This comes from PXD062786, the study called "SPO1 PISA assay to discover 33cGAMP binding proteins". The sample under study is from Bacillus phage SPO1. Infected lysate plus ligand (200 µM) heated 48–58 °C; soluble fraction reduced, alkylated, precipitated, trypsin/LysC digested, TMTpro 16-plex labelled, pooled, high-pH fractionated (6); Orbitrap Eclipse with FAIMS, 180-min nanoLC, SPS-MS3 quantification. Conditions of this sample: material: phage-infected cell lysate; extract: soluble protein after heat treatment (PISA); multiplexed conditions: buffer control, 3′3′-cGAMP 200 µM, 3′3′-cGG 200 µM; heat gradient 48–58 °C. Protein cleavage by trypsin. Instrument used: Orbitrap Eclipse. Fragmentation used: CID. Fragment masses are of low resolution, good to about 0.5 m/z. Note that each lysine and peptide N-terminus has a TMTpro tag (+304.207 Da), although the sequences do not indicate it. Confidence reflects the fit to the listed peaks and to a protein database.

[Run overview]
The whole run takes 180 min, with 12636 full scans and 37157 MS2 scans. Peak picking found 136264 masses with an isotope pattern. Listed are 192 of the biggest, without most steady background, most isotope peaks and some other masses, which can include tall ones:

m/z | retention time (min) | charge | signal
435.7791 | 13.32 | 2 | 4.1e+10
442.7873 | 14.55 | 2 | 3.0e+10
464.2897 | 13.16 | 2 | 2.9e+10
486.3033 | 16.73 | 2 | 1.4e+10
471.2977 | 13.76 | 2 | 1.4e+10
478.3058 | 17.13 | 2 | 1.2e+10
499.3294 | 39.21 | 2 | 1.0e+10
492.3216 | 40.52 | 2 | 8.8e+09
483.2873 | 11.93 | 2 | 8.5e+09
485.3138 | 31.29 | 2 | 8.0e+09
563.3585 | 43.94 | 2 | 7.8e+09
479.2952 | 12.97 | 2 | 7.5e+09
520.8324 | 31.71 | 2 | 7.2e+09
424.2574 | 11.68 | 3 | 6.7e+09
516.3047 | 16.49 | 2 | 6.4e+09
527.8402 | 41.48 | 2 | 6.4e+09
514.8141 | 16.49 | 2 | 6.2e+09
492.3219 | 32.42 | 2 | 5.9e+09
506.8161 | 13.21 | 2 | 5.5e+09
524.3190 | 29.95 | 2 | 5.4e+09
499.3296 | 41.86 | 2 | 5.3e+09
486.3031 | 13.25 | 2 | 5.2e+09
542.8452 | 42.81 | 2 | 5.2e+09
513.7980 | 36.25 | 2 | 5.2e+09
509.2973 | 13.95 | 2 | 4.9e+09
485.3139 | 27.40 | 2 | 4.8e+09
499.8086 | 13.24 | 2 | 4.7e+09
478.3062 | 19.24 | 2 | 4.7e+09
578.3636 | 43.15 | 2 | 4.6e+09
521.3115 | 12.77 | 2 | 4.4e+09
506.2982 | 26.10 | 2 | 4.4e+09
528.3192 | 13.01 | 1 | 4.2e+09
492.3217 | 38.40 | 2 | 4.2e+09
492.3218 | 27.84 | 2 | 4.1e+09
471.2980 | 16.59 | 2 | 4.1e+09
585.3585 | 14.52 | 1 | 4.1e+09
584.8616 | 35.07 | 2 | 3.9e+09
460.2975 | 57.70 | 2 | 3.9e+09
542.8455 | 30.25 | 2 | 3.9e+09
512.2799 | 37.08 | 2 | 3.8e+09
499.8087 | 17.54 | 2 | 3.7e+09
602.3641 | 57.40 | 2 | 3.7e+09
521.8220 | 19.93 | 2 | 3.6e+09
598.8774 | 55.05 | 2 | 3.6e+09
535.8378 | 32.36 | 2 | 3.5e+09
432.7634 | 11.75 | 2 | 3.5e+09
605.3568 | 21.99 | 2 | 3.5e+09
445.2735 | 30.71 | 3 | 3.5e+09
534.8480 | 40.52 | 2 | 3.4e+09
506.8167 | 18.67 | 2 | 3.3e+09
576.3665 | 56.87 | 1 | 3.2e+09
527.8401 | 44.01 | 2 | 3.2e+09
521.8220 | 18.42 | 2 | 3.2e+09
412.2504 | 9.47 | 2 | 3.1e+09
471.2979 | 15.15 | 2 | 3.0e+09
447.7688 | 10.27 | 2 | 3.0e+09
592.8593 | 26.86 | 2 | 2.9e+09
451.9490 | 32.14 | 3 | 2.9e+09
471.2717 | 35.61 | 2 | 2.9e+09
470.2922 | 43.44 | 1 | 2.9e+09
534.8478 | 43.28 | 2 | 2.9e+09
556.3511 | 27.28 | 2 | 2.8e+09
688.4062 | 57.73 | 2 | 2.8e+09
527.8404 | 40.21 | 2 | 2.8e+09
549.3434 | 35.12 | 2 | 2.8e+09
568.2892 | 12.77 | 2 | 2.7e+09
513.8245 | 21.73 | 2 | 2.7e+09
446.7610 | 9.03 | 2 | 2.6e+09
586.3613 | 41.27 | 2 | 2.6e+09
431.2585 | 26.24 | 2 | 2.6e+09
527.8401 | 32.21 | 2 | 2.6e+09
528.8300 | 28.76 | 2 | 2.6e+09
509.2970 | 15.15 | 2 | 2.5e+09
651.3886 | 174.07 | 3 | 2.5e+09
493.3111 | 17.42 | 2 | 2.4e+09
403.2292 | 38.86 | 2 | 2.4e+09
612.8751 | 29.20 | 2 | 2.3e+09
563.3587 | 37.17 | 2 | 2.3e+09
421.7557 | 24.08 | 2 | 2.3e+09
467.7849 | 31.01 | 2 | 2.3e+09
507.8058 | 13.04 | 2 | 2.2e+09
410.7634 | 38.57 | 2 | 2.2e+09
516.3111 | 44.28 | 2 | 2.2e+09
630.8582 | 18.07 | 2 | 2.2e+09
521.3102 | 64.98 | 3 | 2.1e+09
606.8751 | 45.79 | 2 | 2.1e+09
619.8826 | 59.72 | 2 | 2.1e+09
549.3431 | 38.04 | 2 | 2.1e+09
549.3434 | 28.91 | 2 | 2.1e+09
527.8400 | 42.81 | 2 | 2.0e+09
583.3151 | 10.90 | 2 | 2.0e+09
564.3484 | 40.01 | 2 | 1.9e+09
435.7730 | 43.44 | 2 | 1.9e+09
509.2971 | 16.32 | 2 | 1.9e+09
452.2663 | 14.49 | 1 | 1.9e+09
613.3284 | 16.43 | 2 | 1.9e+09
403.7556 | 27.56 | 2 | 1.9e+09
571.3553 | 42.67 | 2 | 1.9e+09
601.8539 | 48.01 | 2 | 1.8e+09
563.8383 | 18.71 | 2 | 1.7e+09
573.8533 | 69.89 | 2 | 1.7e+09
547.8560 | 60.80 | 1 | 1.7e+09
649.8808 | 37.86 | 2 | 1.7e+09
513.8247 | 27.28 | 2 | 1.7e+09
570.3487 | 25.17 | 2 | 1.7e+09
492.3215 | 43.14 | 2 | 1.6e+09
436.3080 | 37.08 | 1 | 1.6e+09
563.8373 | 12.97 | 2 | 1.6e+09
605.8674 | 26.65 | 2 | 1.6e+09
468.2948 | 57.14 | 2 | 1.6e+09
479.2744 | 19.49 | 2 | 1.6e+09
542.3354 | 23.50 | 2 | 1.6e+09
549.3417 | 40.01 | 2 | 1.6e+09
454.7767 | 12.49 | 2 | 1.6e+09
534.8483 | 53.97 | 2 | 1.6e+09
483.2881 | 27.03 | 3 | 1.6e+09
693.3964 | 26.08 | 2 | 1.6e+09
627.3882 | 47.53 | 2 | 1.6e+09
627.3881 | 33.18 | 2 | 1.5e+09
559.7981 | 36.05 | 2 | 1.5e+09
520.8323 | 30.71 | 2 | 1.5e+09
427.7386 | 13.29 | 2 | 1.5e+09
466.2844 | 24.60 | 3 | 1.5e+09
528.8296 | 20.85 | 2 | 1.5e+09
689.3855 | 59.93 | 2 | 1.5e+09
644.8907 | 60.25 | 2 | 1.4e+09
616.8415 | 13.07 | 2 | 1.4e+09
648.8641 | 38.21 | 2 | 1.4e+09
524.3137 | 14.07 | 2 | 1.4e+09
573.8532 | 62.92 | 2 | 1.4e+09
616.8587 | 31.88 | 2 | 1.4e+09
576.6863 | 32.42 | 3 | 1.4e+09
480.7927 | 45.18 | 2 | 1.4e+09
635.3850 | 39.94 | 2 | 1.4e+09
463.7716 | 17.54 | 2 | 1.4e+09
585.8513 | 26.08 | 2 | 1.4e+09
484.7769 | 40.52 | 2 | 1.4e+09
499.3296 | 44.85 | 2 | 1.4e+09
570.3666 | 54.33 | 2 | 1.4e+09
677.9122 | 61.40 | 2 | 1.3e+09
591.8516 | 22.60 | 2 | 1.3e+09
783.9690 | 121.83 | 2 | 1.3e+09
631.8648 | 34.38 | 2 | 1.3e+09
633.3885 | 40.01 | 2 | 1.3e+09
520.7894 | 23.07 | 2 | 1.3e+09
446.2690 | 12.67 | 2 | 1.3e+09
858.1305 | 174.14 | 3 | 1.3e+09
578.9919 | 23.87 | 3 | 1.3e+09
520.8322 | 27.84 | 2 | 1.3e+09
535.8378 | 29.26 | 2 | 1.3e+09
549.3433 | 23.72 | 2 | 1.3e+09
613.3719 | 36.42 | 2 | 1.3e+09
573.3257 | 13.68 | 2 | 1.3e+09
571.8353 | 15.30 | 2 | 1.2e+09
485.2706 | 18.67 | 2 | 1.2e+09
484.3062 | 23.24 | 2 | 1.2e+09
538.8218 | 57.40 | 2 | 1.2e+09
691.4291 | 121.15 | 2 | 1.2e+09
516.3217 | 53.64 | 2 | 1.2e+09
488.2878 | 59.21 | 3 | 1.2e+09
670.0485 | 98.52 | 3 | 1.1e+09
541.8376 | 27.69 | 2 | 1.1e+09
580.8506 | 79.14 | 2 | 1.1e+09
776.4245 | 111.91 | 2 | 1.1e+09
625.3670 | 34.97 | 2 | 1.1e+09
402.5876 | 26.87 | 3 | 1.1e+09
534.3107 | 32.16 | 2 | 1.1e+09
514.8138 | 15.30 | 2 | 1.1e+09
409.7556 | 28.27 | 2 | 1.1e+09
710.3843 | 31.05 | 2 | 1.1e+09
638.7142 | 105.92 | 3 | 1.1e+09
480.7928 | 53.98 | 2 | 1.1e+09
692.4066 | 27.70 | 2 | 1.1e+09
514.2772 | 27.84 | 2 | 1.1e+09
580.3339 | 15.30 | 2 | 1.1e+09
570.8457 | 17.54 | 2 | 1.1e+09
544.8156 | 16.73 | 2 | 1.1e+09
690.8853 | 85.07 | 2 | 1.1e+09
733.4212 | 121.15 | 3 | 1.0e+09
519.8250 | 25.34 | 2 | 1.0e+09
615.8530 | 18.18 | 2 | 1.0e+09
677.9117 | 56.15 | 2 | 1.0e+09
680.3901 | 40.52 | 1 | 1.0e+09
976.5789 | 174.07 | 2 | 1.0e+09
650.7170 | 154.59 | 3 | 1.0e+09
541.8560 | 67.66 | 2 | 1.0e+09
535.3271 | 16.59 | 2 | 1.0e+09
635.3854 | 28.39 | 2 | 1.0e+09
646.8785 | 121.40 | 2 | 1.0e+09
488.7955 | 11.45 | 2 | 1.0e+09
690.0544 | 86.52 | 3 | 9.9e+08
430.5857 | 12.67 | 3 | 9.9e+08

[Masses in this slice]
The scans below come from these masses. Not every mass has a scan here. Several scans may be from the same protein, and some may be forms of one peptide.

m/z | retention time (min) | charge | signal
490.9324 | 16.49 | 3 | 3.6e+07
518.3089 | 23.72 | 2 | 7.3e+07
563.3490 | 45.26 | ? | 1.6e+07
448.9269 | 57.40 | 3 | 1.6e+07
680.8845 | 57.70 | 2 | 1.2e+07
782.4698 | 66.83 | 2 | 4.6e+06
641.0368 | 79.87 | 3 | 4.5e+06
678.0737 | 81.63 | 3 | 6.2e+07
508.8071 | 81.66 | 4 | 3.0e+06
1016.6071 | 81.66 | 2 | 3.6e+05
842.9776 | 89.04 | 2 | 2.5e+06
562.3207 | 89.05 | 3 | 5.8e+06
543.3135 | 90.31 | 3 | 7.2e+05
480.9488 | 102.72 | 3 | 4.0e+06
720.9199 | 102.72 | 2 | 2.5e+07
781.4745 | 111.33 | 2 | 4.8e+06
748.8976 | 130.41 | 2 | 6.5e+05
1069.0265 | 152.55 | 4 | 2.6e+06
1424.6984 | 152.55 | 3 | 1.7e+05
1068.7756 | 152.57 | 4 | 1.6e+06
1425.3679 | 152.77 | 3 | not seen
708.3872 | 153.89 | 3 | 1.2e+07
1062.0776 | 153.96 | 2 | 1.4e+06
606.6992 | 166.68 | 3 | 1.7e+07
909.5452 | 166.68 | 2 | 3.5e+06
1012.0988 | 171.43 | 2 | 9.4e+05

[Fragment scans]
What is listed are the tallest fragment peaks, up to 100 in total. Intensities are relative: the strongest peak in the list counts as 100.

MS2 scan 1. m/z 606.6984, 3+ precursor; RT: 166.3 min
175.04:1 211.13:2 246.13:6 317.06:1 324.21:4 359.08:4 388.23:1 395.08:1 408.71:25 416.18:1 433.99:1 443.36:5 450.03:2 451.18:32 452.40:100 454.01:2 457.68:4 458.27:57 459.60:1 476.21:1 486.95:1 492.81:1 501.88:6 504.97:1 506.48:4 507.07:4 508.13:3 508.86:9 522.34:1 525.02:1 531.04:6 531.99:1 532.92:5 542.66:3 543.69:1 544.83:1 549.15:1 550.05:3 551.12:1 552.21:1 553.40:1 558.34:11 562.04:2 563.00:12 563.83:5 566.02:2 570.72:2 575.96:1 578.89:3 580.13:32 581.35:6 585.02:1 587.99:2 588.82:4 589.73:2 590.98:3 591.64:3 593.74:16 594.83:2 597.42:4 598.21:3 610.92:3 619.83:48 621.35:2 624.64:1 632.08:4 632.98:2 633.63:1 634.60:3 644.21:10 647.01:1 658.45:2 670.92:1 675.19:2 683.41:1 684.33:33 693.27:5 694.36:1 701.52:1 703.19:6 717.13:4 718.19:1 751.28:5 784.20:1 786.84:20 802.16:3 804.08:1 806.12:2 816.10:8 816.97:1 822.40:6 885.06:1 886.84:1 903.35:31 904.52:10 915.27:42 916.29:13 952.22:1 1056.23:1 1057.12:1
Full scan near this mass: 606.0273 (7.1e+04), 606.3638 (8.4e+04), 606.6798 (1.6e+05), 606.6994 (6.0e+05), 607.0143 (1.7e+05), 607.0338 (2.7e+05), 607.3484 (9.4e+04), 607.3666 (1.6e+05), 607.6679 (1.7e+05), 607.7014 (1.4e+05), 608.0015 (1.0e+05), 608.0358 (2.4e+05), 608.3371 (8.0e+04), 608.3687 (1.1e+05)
Possible peptides: {"DPEAVVPLLEK": 0.99}
Interpreted peaks:
b5^2+	408.71
y1	451.18
y5^2+	452.40
b6^2+	458.27
y6^2+	501.88
b8^2+ or y2-NH3	563.00
y2	580.13
b9^2+	619.83
b10^2+	684.33
y3	693.27
y3 iso1	694.36
b4	717.13
b4 iso1	718.19
b5	816.10
b5 iso1	816.97
y5	903.35
y5 iso1	904.52
b6	915.27
b6 iso1	916.29

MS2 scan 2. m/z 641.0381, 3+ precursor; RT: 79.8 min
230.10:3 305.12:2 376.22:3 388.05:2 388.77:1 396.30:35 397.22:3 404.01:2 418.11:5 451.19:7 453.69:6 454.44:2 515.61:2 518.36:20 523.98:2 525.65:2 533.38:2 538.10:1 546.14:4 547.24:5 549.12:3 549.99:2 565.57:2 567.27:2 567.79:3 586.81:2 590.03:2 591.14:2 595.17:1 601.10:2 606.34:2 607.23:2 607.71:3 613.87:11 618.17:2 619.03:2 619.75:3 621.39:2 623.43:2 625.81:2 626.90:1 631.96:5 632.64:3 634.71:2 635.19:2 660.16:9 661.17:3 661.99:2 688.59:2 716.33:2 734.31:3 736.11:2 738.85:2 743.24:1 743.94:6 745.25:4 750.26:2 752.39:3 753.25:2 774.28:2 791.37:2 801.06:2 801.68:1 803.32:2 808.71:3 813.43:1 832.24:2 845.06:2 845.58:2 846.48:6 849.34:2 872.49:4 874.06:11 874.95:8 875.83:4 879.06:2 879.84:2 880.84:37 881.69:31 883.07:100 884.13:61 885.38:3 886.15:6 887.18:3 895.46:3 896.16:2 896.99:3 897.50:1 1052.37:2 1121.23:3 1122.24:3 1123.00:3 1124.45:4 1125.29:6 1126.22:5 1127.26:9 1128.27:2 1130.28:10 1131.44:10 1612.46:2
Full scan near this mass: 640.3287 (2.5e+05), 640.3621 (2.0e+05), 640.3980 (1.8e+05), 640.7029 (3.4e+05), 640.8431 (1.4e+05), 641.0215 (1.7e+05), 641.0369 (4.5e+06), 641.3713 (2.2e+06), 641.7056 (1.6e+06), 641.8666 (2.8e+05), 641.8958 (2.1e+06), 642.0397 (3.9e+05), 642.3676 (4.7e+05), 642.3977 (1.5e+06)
Possible peptides: none found

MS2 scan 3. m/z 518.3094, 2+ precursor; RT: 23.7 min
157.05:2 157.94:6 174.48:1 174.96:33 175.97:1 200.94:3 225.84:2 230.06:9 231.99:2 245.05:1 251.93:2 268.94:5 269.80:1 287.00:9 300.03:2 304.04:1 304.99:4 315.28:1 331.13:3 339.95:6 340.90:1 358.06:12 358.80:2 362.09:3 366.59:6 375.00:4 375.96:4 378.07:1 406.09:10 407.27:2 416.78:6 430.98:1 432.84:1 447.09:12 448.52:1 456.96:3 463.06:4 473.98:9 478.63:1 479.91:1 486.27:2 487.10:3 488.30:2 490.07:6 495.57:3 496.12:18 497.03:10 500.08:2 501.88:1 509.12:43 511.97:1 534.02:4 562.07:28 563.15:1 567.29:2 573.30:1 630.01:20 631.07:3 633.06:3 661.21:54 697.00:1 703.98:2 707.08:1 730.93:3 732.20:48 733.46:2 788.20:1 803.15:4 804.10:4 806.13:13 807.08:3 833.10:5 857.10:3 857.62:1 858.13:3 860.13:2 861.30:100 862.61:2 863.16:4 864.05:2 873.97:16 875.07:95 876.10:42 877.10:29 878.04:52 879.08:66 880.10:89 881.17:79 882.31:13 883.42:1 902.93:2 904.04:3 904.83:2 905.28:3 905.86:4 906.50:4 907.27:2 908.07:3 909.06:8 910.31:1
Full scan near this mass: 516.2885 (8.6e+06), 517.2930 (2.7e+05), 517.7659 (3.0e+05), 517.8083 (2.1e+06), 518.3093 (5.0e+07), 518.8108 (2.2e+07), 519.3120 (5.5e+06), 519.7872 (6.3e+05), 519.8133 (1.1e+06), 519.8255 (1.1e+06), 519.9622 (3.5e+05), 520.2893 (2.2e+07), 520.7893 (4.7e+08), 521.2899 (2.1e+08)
Possible peptides: {"TGVVAER": 0.98}
Interpreted peaks:
y1-NH3	157.94
y1	174.96
y5^2+ or y2-NH3	287.00
y3-NH3	358.06
y3	375.00
b1	406.09
b1 iso1	407.27
b2	463.06
y4	473.98
precursor-H2O^2+	509.12
b3	562.07
b3 iso1	563.15
y6	630.01
y6 iso1	631.07
b4	661.21
b5	732.20
b6	861.30

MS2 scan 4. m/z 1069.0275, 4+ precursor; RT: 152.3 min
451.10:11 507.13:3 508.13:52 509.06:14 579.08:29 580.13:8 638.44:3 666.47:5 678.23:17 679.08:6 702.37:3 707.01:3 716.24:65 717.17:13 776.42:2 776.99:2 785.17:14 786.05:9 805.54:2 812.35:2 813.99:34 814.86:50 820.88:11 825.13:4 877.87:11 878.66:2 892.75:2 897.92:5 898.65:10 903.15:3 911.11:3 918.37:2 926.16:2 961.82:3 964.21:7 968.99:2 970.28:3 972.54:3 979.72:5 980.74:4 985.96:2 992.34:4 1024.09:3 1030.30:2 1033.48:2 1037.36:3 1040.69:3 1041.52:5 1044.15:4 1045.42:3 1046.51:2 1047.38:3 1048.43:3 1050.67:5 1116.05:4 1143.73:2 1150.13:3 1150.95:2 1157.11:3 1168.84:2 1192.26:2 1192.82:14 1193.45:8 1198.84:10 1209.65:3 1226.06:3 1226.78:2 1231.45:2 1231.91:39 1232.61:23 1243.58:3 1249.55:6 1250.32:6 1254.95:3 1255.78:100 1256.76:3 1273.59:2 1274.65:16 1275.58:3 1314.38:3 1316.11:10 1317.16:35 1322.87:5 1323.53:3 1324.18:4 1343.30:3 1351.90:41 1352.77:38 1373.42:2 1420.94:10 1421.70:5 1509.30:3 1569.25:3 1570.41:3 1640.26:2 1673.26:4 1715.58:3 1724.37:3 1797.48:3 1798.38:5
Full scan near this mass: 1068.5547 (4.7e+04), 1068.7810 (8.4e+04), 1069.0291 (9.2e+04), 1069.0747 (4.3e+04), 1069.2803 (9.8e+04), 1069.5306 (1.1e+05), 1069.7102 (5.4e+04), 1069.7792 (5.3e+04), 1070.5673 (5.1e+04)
Possible peptides: {"GQYHAGEIDGVPVPAYTDEDNVAPDSNTETFVAGK picked at isotope +1": 0.75, "GQYHAGEIDGVPVPAYTDEDN[Deamidated]VAPDSNTETFVAGK": 0.20}
Either deamidation, or the instrument picked a heavier isotope.
Interpreted peaks, taking the likeliest candidate:
y1	451.10
y2	508.13
y2 iso1	509.06
y3	579.08
y3 iso1	580.13
y4	678.23
y4 iso1	679.08
b11^2+	716.24
y12^2+	785.17
b13^2+	814.86
y13^2+	820.88
b15^2+	898.65
b6	918.37
b7	1047.38
y21^2+	1274.65
b23^2+	1351.90
y24^2+	1420.94

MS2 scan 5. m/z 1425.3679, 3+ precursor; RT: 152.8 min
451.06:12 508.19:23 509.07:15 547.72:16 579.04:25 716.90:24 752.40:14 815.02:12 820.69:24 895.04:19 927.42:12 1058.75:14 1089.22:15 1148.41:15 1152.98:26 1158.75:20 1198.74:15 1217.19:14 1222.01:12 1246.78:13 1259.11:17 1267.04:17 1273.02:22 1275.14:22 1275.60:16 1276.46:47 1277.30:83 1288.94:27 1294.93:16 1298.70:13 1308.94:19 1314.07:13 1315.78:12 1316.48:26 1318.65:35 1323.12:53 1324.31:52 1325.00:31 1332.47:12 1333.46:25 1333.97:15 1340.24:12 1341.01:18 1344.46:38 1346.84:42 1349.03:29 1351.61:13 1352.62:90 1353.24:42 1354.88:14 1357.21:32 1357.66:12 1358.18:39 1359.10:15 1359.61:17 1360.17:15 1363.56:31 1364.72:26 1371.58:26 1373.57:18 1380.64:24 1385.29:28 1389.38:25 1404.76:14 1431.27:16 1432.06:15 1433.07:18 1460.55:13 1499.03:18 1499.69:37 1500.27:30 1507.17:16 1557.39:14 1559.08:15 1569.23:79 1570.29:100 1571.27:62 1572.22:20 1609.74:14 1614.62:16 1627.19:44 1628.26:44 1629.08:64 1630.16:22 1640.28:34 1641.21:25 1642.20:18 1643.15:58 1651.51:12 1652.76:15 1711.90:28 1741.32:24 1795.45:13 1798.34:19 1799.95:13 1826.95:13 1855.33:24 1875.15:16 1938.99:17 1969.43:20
Possible peptides: {"GQYHAGEIDGVPVPAYTDEDNVAPDSNTETFVAGK picked at isotope +2": 0.75, "GQ[Deamidated]YHAGEIDGVPVPAYTDEDNVAPDSNTETFVAGK picked at isotope +1": 0.05}
Either deamidation, or the instrument picked a heavier isotope.
Interpreted peaks, taking the likeliest candidate:
b19^2+	1152.98
y10-NH3	1341.01
b23^2+	1352.62
y10	1358.18
y10 iso1	1359.10
y26^2+	1499.69
b27^2+	1559.08
y12	1570.29
y12 iso1	1571.27
b28^2+	1609.74
y16	1969.43

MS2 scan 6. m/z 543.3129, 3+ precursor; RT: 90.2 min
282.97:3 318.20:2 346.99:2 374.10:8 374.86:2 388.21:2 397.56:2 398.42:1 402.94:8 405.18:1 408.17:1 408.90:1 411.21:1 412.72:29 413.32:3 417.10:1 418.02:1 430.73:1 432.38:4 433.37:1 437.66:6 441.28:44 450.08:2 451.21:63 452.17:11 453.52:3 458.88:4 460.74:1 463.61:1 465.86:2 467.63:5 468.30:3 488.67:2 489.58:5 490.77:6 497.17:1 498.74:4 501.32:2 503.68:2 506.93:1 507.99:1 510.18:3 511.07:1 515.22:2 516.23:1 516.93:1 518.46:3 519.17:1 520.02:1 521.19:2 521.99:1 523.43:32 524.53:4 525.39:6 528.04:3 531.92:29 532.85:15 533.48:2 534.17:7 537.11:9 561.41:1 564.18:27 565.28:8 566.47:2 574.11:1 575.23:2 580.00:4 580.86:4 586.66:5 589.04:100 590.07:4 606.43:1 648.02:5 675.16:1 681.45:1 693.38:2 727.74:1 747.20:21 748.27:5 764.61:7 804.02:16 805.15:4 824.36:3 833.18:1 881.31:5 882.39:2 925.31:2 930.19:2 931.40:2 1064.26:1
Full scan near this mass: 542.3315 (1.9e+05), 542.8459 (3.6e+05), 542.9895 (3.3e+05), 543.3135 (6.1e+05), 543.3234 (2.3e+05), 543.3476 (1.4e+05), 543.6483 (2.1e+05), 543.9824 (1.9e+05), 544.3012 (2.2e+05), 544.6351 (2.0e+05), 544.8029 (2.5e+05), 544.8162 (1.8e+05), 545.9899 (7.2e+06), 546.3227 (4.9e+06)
Possible peptides: {"DNNVGPYLK": 0.99}
Interpreted peaks:
b4^2+	374.10
b5^2+	402.94
y4^2+	412.72
y5^2+	441.28
y1 or b6^2+	451.21
y6^2+	490.77
b7-H2O^2+	523.43
b2	534.17
precursor-H2O^3+	537.11
y2	564.18
y2 iso1	565.28
b8^2+	589.04
b3	648.02
b4	747.20
b4 iso1	748.27
b5	804.02
b5 iso1	805.15
y4	824.36
y5	881.31
y5 iso1	882.39

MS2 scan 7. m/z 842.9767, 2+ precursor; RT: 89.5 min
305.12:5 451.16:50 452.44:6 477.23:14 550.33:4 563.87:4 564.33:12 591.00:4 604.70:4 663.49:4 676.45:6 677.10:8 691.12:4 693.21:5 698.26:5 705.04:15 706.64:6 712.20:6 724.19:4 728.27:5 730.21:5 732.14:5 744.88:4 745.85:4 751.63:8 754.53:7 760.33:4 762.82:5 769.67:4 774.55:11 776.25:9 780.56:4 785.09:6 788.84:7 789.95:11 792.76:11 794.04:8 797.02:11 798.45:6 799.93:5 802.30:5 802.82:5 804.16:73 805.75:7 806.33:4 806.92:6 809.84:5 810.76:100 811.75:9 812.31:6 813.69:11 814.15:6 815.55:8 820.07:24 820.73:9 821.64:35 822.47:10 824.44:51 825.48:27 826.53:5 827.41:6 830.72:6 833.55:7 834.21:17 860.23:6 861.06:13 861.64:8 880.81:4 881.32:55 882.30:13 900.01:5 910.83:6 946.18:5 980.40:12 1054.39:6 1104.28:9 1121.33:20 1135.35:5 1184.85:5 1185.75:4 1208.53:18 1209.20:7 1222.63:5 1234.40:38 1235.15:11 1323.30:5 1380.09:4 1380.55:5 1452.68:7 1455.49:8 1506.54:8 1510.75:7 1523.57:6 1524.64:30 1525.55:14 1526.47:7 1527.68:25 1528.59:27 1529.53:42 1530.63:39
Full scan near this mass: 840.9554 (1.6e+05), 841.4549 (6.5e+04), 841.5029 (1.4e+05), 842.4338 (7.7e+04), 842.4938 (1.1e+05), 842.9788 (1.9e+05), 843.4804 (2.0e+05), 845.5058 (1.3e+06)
Compared with scan 6, this peptide measures about 57.02 Da heavier. Shared peaks include that scan's y2, y4 and y5. Moved by the same mass: scan 6's b2 to 591.00 (b3 here), b3 to 705.04 (b4 here), b4 to 804.16 (b5 here), b5 to 861.06 (b6 here).
Possible peptides: {"GDNNVGPYLK": 0.99}
Interpreted peaks:
y1	451.16
b2	477.23
y2	564.33
b3	591.00
a4	677.10
b4	705.04
a5	776.25
b5	804.16
y4-H2O	806.33
y4	824.44
y4 iso1	825.48
b6	861.06
y5	881.32
y5 iso1	882.30
y6	980.40
b8-NH3	1104.28
b8	1121.33
y8	1208.53
b9	1234.40

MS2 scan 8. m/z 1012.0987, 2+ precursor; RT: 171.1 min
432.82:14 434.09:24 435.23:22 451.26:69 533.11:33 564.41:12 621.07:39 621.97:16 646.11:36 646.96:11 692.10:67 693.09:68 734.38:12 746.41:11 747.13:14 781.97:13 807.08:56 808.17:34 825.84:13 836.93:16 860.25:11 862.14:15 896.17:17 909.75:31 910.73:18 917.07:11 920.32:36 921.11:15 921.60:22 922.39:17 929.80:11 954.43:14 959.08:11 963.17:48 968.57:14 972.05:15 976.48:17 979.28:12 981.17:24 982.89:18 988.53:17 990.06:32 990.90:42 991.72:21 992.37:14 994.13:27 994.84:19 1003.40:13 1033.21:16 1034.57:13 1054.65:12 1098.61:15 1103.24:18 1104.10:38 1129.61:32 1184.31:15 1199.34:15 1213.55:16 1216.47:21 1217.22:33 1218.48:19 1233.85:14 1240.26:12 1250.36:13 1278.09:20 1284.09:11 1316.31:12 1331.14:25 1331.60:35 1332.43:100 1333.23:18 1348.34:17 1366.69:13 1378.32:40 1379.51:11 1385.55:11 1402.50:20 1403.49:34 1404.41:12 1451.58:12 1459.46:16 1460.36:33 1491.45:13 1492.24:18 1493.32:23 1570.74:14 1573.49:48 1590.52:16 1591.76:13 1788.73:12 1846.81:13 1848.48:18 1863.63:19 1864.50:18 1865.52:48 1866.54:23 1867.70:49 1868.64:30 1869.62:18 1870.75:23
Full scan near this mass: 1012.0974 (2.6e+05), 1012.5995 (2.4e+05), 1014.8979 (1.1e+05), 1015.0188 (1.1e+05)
Possible peptides: {"EVLTNEIIDAGLK": 0.99}
Interpreted peaks:
b1	434.09
y1	451.26
b2	533.11
y2	564.41
y3	621.07
y3 iso1	621.97
b3	646.11
b3 iso1	646.96
y4	692.10
b4	747.13
y5	807.08
y5 iso1	808.17
y6	920.32
b6	990.06
b7	1103.24
b8	1216.47
b9	1331.60
b10-NH3	1385.55
b10	1402.50
b11	1459.46

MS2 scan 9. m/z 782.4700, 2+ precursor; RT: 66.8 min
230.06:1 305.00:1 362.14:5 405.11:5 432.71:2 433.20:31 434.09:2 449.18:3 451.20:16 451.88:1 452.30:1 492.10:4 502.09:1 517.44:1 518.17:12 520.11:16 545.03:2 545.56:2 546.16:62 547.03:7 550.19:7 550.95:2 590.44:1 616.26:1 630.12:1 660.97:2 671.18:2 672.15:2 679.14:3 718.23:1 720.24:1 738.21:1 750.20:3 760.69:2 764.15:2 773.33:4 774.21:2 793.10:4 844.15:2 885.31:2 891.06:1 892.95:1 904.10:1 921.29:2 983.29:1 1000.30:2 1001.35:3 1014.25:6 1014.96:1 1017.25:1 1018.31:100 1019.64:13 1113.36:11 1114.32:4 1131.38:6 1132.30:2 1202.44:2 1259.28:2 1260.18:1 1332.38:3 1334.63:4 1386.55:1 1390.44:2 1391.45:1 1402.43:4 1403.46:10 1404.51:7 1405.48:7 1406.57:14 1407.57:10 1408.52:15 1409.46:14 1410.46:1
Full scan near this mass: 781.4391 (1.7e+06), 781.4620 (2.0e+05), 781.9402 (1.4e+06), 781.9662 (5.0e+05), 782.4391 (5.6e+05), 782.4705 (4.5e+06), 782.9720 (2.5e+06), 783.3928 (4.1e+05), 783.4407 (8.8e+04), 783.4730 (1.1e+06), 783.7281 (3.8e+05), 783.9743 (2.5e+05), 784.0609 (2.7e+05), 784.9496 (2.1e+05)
Possible peptides: {"GAIPQNEVK": 0.99}
Interpreted peaks:
b1	362.14
a2	405.11
b2 or y1-H2O	433.20
y1	451.20
a3	518.17
b3	546.16
b3 iso1	547.03
y2	550.19
y3	679.14
precursor-H2O^2+	773.33
y4	793.10
b6	885.31
y5	921.29
y6-NH3	1001.35
b7	1014.25
y6	1018.31
b8	1113.36
b8 iso1	1114.32
y7	1131.38
y7 iso1	1132.30
y8	1202.44

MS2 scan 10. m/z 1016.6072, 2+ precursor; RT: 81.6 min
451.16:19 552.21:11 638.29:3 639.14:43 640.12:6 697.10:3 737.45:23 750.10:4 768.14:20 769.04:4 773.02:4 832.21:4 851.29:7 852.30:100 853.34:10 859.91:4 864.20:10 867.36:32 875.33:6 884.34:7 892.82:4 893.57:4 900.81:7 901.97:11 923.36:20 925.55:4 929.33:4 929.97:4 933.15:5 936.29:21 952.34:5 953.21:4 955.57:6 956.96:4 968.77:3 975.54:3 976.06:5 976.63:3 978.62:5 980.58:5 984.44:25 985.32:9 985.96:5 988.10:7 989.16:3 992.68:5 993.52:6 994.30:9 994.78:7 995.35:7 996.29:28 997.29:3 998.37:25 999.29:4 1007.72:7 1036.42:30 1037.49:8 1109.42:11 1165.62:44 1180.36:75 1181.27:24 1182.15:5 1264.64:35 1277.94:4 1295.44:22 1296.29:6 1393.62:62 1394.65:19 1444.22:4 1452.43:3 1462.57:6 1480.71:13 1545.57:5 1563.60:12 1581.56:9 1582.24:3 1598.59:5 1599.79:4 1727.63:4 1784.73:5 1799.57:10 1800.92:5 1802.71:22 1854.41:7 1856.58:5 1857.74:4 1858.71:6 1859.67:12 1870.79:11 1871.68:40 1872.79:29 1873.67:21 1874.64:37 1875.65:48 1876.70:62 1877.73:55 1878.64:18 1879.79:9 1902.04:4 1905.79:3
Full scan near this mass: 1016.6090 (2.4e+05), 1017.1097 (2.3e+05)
Possible peptides: {"KDAIEVESTK": 0.99}
Interpreted peaks:
y1	451.16
y2	552.21
y3	639.14
y3 iso1	640.12
b1	737.45
y4	768.14
y4 iso1	769.04
b2	852.30
b2 iso1	853.34
y5	867.36
b3	923.36
y6	996.29
y6 iso1	997.29
b4	1036.42
b4 iso1	1037.49
y7	1109.42
b5	1165.62
y8	1180.36
y8 iso1	1181.27
b6	1264.64
y9	1295.44
y9 iso1	1296.29
b7	1393.62
b7 iso1	1394.65
b8-H2O	1462.57
b8	1480.71
b9-H2O	1563.60
b9	1581.56

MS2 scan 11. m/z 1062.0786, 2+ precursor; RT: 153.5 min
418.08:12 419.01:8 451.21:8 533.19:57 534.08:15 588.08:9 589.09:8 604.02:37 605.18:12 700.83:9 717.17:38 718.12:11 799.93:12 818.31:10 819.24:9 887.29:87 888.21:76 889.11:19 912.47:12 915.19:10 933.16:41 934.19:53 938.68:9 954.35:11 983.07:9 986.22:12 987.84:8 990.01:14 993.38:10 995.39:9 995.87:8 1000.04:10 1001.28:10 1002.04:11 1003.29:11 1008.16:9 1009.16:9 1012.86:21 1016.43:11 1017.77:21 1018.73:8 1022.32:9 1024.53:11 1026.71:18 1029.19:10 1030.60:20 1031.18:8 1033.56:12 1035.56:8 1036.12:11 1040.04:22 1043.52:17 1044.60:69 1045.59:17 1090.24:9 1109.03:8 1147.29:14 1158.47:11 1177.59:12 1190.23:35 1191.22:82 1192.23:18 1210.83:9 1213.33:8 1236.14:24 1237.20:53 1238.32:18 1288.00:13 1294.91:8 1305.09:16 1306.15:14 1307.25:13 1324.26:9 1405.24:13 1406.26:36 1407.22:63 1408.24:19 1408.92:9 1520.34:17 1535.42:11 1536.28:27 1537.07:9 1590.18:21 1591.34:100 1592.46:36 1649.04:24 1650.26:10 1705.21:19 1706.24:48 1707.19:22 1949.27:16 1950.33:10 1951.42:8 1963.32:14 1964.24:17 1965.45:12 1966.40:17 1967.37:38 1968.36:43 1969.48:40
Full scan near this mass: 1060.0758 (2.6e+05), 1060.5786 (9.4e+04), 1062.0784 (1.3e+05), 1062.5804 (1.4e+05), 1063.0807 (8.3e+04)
Possible peptides: {"IDAITDTSDSVLLTQAR": 0.90}
Interpreted peaks:
b1	418.08
b2	533.19
b2 iso1	534.08
y5	588.08
b3	604.02
b3 iso1	605.18
b4	717.17
b4 iso1	718.12
b5	818.31
y8	887.29
b6-H2O	915.19
b6	933.16
b7-H2O	1016.43
y11	1190.23
y13	1406.26
b12	1535.42

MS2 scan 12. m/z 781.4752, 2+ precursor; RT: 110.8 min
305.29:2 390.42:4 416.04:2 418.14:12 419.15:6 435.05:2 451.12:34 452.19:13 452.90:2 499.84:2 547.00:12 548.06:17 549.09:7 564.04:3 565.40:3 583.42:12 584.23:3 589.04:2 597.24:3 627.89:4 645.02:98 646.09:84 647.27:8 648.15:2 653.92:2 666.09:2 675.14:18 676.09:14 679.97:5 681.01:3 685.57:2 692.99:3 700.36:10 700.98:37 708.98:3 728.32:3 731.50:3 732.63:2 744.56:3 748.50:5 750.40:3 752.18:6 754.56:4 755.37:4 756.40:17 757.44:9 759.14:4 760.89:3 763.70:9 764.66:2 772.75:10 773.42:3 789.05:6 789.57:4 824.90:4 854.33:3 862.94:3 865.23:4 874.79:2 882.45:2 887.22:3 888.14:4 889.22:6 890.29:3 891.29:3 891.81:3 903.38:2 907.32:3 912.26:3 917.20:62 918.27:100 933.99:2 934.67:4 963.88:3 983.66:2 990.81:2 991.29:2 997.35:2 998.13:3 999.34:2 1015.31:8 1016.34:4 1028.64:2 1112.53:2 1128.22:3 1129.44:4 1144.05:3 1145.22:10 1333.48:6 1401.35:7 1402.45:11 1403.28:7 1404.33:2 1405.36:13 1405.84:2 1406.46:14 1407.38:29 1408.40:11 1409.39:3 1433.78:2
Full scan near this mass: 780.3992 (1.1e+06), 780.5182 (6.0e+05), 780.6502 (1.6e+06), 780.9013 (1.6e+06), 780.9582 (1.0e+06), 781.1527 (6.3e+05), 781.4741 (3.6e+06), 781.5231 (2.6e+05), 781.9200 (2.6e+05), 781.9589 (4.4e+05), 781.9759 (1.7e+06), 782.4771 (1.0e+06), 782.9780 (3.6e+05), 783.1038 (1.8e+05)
Possible peptides: {"LEQLEPPK": 0.55}
Interpreted peaks:
b1	418.14
y1	451.12
y1 iso1	452.19
b2	547.00
y2	548.06
y2 iso1	549.09
y3	645.02
b3	675.14
y5	887.22
b5	917.20
y6	1015.31
y6 iso1	1016.34

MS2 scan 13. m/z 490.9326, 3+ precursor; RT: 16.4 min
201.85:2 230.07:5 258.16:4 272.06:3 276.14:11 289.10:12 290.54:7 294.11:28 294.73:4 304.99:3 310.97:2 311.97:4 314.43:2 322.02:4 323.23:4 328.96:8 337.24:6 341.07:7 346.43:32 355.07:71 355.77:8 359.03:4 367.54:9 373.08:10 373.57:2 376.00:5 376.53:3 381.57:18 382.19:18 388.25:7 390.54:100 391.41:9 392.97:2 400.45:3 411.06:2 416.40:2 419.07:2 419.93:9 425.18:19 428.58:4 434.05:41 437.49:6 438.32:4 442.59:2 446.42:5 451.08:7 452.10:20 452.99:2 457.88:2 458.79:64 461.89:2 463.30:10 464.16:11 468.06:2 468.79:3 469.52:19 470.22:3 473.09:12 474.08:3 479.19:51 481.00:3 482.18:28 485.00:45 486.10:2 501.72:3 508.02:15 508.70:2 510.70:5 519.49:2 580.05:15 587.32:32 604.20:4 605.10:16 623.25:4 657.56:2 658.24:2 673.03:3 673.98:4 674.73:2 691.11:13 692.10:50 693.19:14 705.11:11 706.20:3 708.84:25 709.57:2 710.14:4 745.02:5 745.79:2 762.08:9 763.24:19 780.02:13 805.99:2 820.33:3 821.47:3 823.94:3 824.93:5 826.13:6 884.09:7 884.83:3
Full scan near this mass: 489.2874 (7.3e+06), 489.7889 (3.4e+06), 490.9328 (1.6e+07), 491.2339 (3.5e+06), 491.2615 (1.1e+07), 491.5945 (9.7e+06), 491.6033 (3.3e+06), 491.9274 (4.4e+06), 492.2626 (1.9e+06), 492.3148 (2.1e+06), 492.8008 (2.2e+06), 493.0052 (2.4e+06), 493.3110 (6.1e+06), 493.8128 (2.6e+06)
Possible peptides: {"M[Oxidation]SHSQEK": 0.65}
Interpreted peaks:
b4-H2O^2+	373.08
b4^2+	382.19
b1	452.10
b1 iso1	452.99
precursor-H2O^3+	485.00
y2	580.05
b4	763.24

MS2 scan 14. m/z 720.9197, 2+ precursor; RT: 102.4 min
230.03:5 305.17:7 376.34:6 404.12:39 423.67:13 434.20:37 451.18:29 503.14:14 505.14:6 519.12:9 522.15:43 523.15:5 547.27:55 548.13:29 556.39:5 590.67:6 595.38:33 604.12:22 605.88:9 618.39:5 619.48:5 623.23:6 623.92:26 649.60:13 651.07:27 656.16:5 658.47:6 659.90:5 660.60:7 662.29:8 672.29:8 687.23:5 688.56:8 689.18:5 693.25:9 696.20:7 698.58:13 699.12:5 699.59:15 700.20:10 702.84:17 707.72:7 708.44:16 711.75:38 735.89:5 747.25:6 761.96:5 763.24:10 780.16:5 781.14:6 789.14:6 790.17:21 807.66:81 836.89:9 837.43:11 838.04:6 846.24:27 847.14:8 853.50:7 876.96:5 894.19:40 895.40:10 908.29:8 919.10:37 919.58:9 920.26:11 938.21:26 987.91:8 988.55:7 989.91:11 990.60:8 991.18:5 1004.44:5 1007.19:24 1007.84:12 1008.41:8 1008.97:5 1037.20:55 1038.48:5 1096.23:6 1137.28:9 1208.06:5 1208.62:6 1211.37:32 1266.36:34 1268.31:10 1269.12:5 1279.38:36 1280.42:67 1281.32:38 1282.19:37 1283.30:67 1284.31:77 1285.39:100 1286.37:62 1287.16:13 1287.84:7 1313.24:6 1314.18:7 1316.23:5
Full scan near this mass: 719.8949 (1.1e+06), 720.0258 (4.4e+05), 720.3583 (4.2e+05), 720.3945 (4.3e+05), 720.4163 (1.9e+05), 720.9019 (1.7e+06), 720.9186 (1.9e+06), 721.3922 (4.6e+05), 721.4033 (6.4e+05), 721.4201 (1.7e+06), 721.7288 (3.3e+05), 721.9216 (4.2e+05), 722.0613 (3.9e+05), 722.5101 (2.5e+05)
Possible peptides: {"ELGWEAK": 0.99}
Interpreted peaks:
b1	434.20
y1	451.18
y2-NH3	505.14
a2	519.12
y2	522.15
y2 iso1	523.15
b2	547.27
b3	604.12
y3	651.07
precursor-H2O^2+	711.75
b4	790.17
y4	837.43
y5	894.19
b5	919.10
y6	1007.19

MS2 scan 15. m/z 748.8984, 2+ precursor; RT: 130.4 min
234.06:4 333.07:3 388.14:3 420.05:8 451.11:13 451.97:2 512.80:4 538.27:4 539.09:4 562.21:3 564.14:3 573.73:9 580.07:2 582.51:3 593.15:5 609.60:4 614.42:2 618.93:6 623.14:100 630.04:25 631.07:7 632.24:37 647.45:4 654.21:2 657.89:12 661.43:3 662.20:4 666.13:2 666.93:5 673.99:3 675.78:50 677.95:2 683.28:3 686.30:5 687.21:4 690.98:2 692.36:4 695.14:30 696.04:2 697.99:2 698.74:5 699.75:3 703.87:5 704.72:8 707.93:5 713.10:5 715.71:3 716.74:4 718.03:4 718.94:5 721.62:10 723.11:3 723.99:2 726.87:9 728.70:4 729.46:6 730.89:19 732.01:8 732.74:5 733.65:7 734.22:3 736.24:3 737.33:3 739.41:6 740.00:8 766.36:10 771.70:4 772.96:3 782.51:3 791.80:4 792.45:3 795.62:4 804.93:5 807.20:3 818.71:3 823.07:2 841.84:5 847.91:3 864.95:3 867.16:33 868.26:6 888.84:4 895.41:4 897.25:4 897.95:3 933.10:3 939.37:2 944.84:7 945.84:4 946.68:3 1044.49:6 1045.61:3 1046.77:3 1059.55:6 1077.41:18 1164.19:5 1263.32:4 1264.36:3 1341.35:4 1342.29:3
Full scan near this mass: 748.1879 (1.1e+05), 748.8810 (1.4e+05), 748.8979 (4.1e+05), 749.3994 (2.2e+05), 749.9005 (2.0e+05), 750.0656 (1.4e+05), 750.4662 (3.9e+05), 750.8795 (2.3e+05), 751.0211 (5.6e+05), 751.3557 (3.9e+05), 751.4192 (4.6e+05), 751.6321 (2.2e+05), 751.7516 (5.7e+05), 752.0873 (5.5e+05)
Possible peptides: {"AGGEFTPLSVSGA": 0.70}
Interpreted peaks:
y3	234.06
y4	333.07
y5	420.05
y7	630.04
y7 iso1	631.07
b5	766.36
b6	867.16
b6 iso1	868.26
b8	1077.41

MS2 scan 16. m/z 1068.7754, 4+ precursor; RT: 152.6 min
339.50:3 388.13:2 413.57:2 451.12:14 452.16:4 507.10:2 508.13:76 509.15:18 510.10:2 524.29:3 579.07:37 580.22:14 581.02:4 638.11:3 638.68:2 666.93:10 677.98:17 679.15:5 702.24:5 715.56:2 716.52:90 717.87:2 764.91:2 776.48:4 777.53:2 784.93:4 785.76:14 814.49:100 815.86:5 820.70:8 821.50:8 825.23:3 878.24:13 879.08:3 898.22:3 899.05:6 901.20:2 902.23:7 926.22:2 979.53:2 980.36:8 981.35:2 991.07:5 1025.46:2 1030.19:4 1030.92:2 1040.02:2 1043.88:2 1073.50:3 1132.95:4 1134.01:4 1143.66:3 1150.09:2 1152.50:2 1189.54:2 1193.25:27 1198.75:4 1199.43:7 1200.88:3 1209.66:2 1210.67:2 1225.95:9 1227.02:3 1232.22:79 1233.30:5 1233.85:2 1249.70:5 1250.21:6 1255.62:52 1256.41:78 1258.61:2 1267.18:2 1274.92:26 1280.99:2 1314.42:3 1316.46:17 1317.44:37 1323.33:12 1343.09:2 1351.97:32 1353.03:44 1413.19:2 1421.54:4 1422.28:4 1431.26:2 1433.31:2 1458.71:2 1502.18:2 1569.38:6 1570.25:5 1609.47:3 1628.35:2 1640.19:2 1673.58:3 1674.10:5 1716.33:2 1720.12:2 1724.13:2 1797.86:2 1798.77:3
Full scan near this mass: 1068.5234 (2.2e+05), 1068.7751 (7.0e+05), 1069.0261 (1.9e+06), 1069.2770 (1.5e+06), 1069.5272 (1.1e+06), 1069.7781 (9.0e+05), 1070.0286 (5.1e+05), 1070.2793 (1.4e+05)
Possible peptides: {"GQYHAGEIDGVPVPAYTDEDNVAPDSNTETFVAGK": 0.99}
Interpreted peaks:
y4^2+	339.50
y1	451.12
y1 iso1	452.16
y2	508.13
y2 iso1	509.15
b7^2+	524.29
y3	579.07
y3 iso1	580.22
b9^2+	638.11
b10^2+	666.93
y4	677.98
b11^2+	716.52
y12^2+	785.76
b13^2+	814.49
y13^2+	820.70
y5	825.23
b15^2+	898.22
b6-NH3	901.20
b19^2+	1152.50
y33-H2O^3+ or b33^3+	1255.62
y21^2+	1274.92
b22^2+	1316.46
y22^2+	1323.33
b23^2+	1351.97
b29^2+	1673.58
b31^2+	1797.86

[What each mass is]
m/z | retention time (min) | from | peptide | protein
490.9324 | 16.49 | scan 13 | M[Oxidation]SHSQEK (uncertain) | -
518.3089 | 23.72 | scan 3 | TGVVAER | -
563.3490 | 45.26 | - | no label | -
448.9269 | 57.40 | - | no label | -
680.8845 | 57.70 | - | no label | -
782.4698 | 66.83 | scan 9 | GAIPQNEVK | -
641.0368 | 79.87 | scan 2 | no label | -
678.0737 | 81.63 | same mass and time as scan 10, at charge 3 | KDAIEVESTK | -
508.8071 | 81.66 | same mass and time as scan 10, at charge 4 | KDAIEVESTK | -
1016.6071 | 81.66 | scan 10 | KDAIEVESTK | -
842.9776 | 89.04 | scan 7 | GDNNVGPYLK | Gp2 (B6V2Z0)
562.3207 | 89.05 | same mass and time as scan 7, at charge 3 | GDNNVGPYLK | Gp2 (B6V2Z0)
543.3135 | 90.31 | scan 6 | DNNVGPYLK | Gp2 (B6V2Z0)
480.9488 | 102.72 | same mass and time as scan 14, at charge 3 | ELGWEAK | -
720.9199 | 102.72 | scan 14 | ELGWEAK | -
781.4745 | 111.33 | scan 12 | LEQLEPPK (uncertain) | Gp2 (B6V2Z0), if the peptide is right
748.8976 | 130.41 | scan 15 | AGGEFTPLSVSGA (uncertain) | -
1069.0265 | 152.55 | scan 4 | GQYHAGEIDGVPVPAYTDEDNVAPDSNTETFVAGK picked at isotope +1 (uncertain) | -
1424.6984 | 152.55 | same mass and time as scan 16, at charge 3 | GQYHAGEIDGVPVPAYTDEDNVAPDSNTETFVAGK | -
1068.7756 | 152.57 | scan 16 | GQYHAGEIDGVPVPAYTDEDNVAPDSNTETFVAGK | -
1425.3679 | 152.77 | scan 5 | GQYHAGEIDGVPVPAYTDEDNVAPDSNTETFVAGK picked at isotope +2 (uncertain) | -
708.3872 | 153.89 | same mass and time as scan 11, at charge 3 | IDAITDTSDSVLLTQAR | Gp2 (B6V2Z0)
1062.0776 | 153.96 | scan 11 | IDAITDTSDSVLLTQAR | Gp2 (B6V2Z0)
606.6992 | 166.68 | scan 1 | DPEAVVPLLEK | Gp2 (B6V2Z0)
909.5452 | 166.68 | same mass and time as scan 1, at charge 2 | DPEAVVPLLEK | Gp2 (B6V2Z0)
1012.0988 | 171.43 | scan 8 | EVLTNEIIDAGLK | Gp2 (B6V2Z0)

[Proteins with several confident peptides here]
- Scans 1, 6, 7, 8 and 11: 5 peptides of Gp2 (2, B6V2Z0). These scans cover residues 64-80, 123-132 and 148-171 of its 190 residues. Scan 12 may belong here too.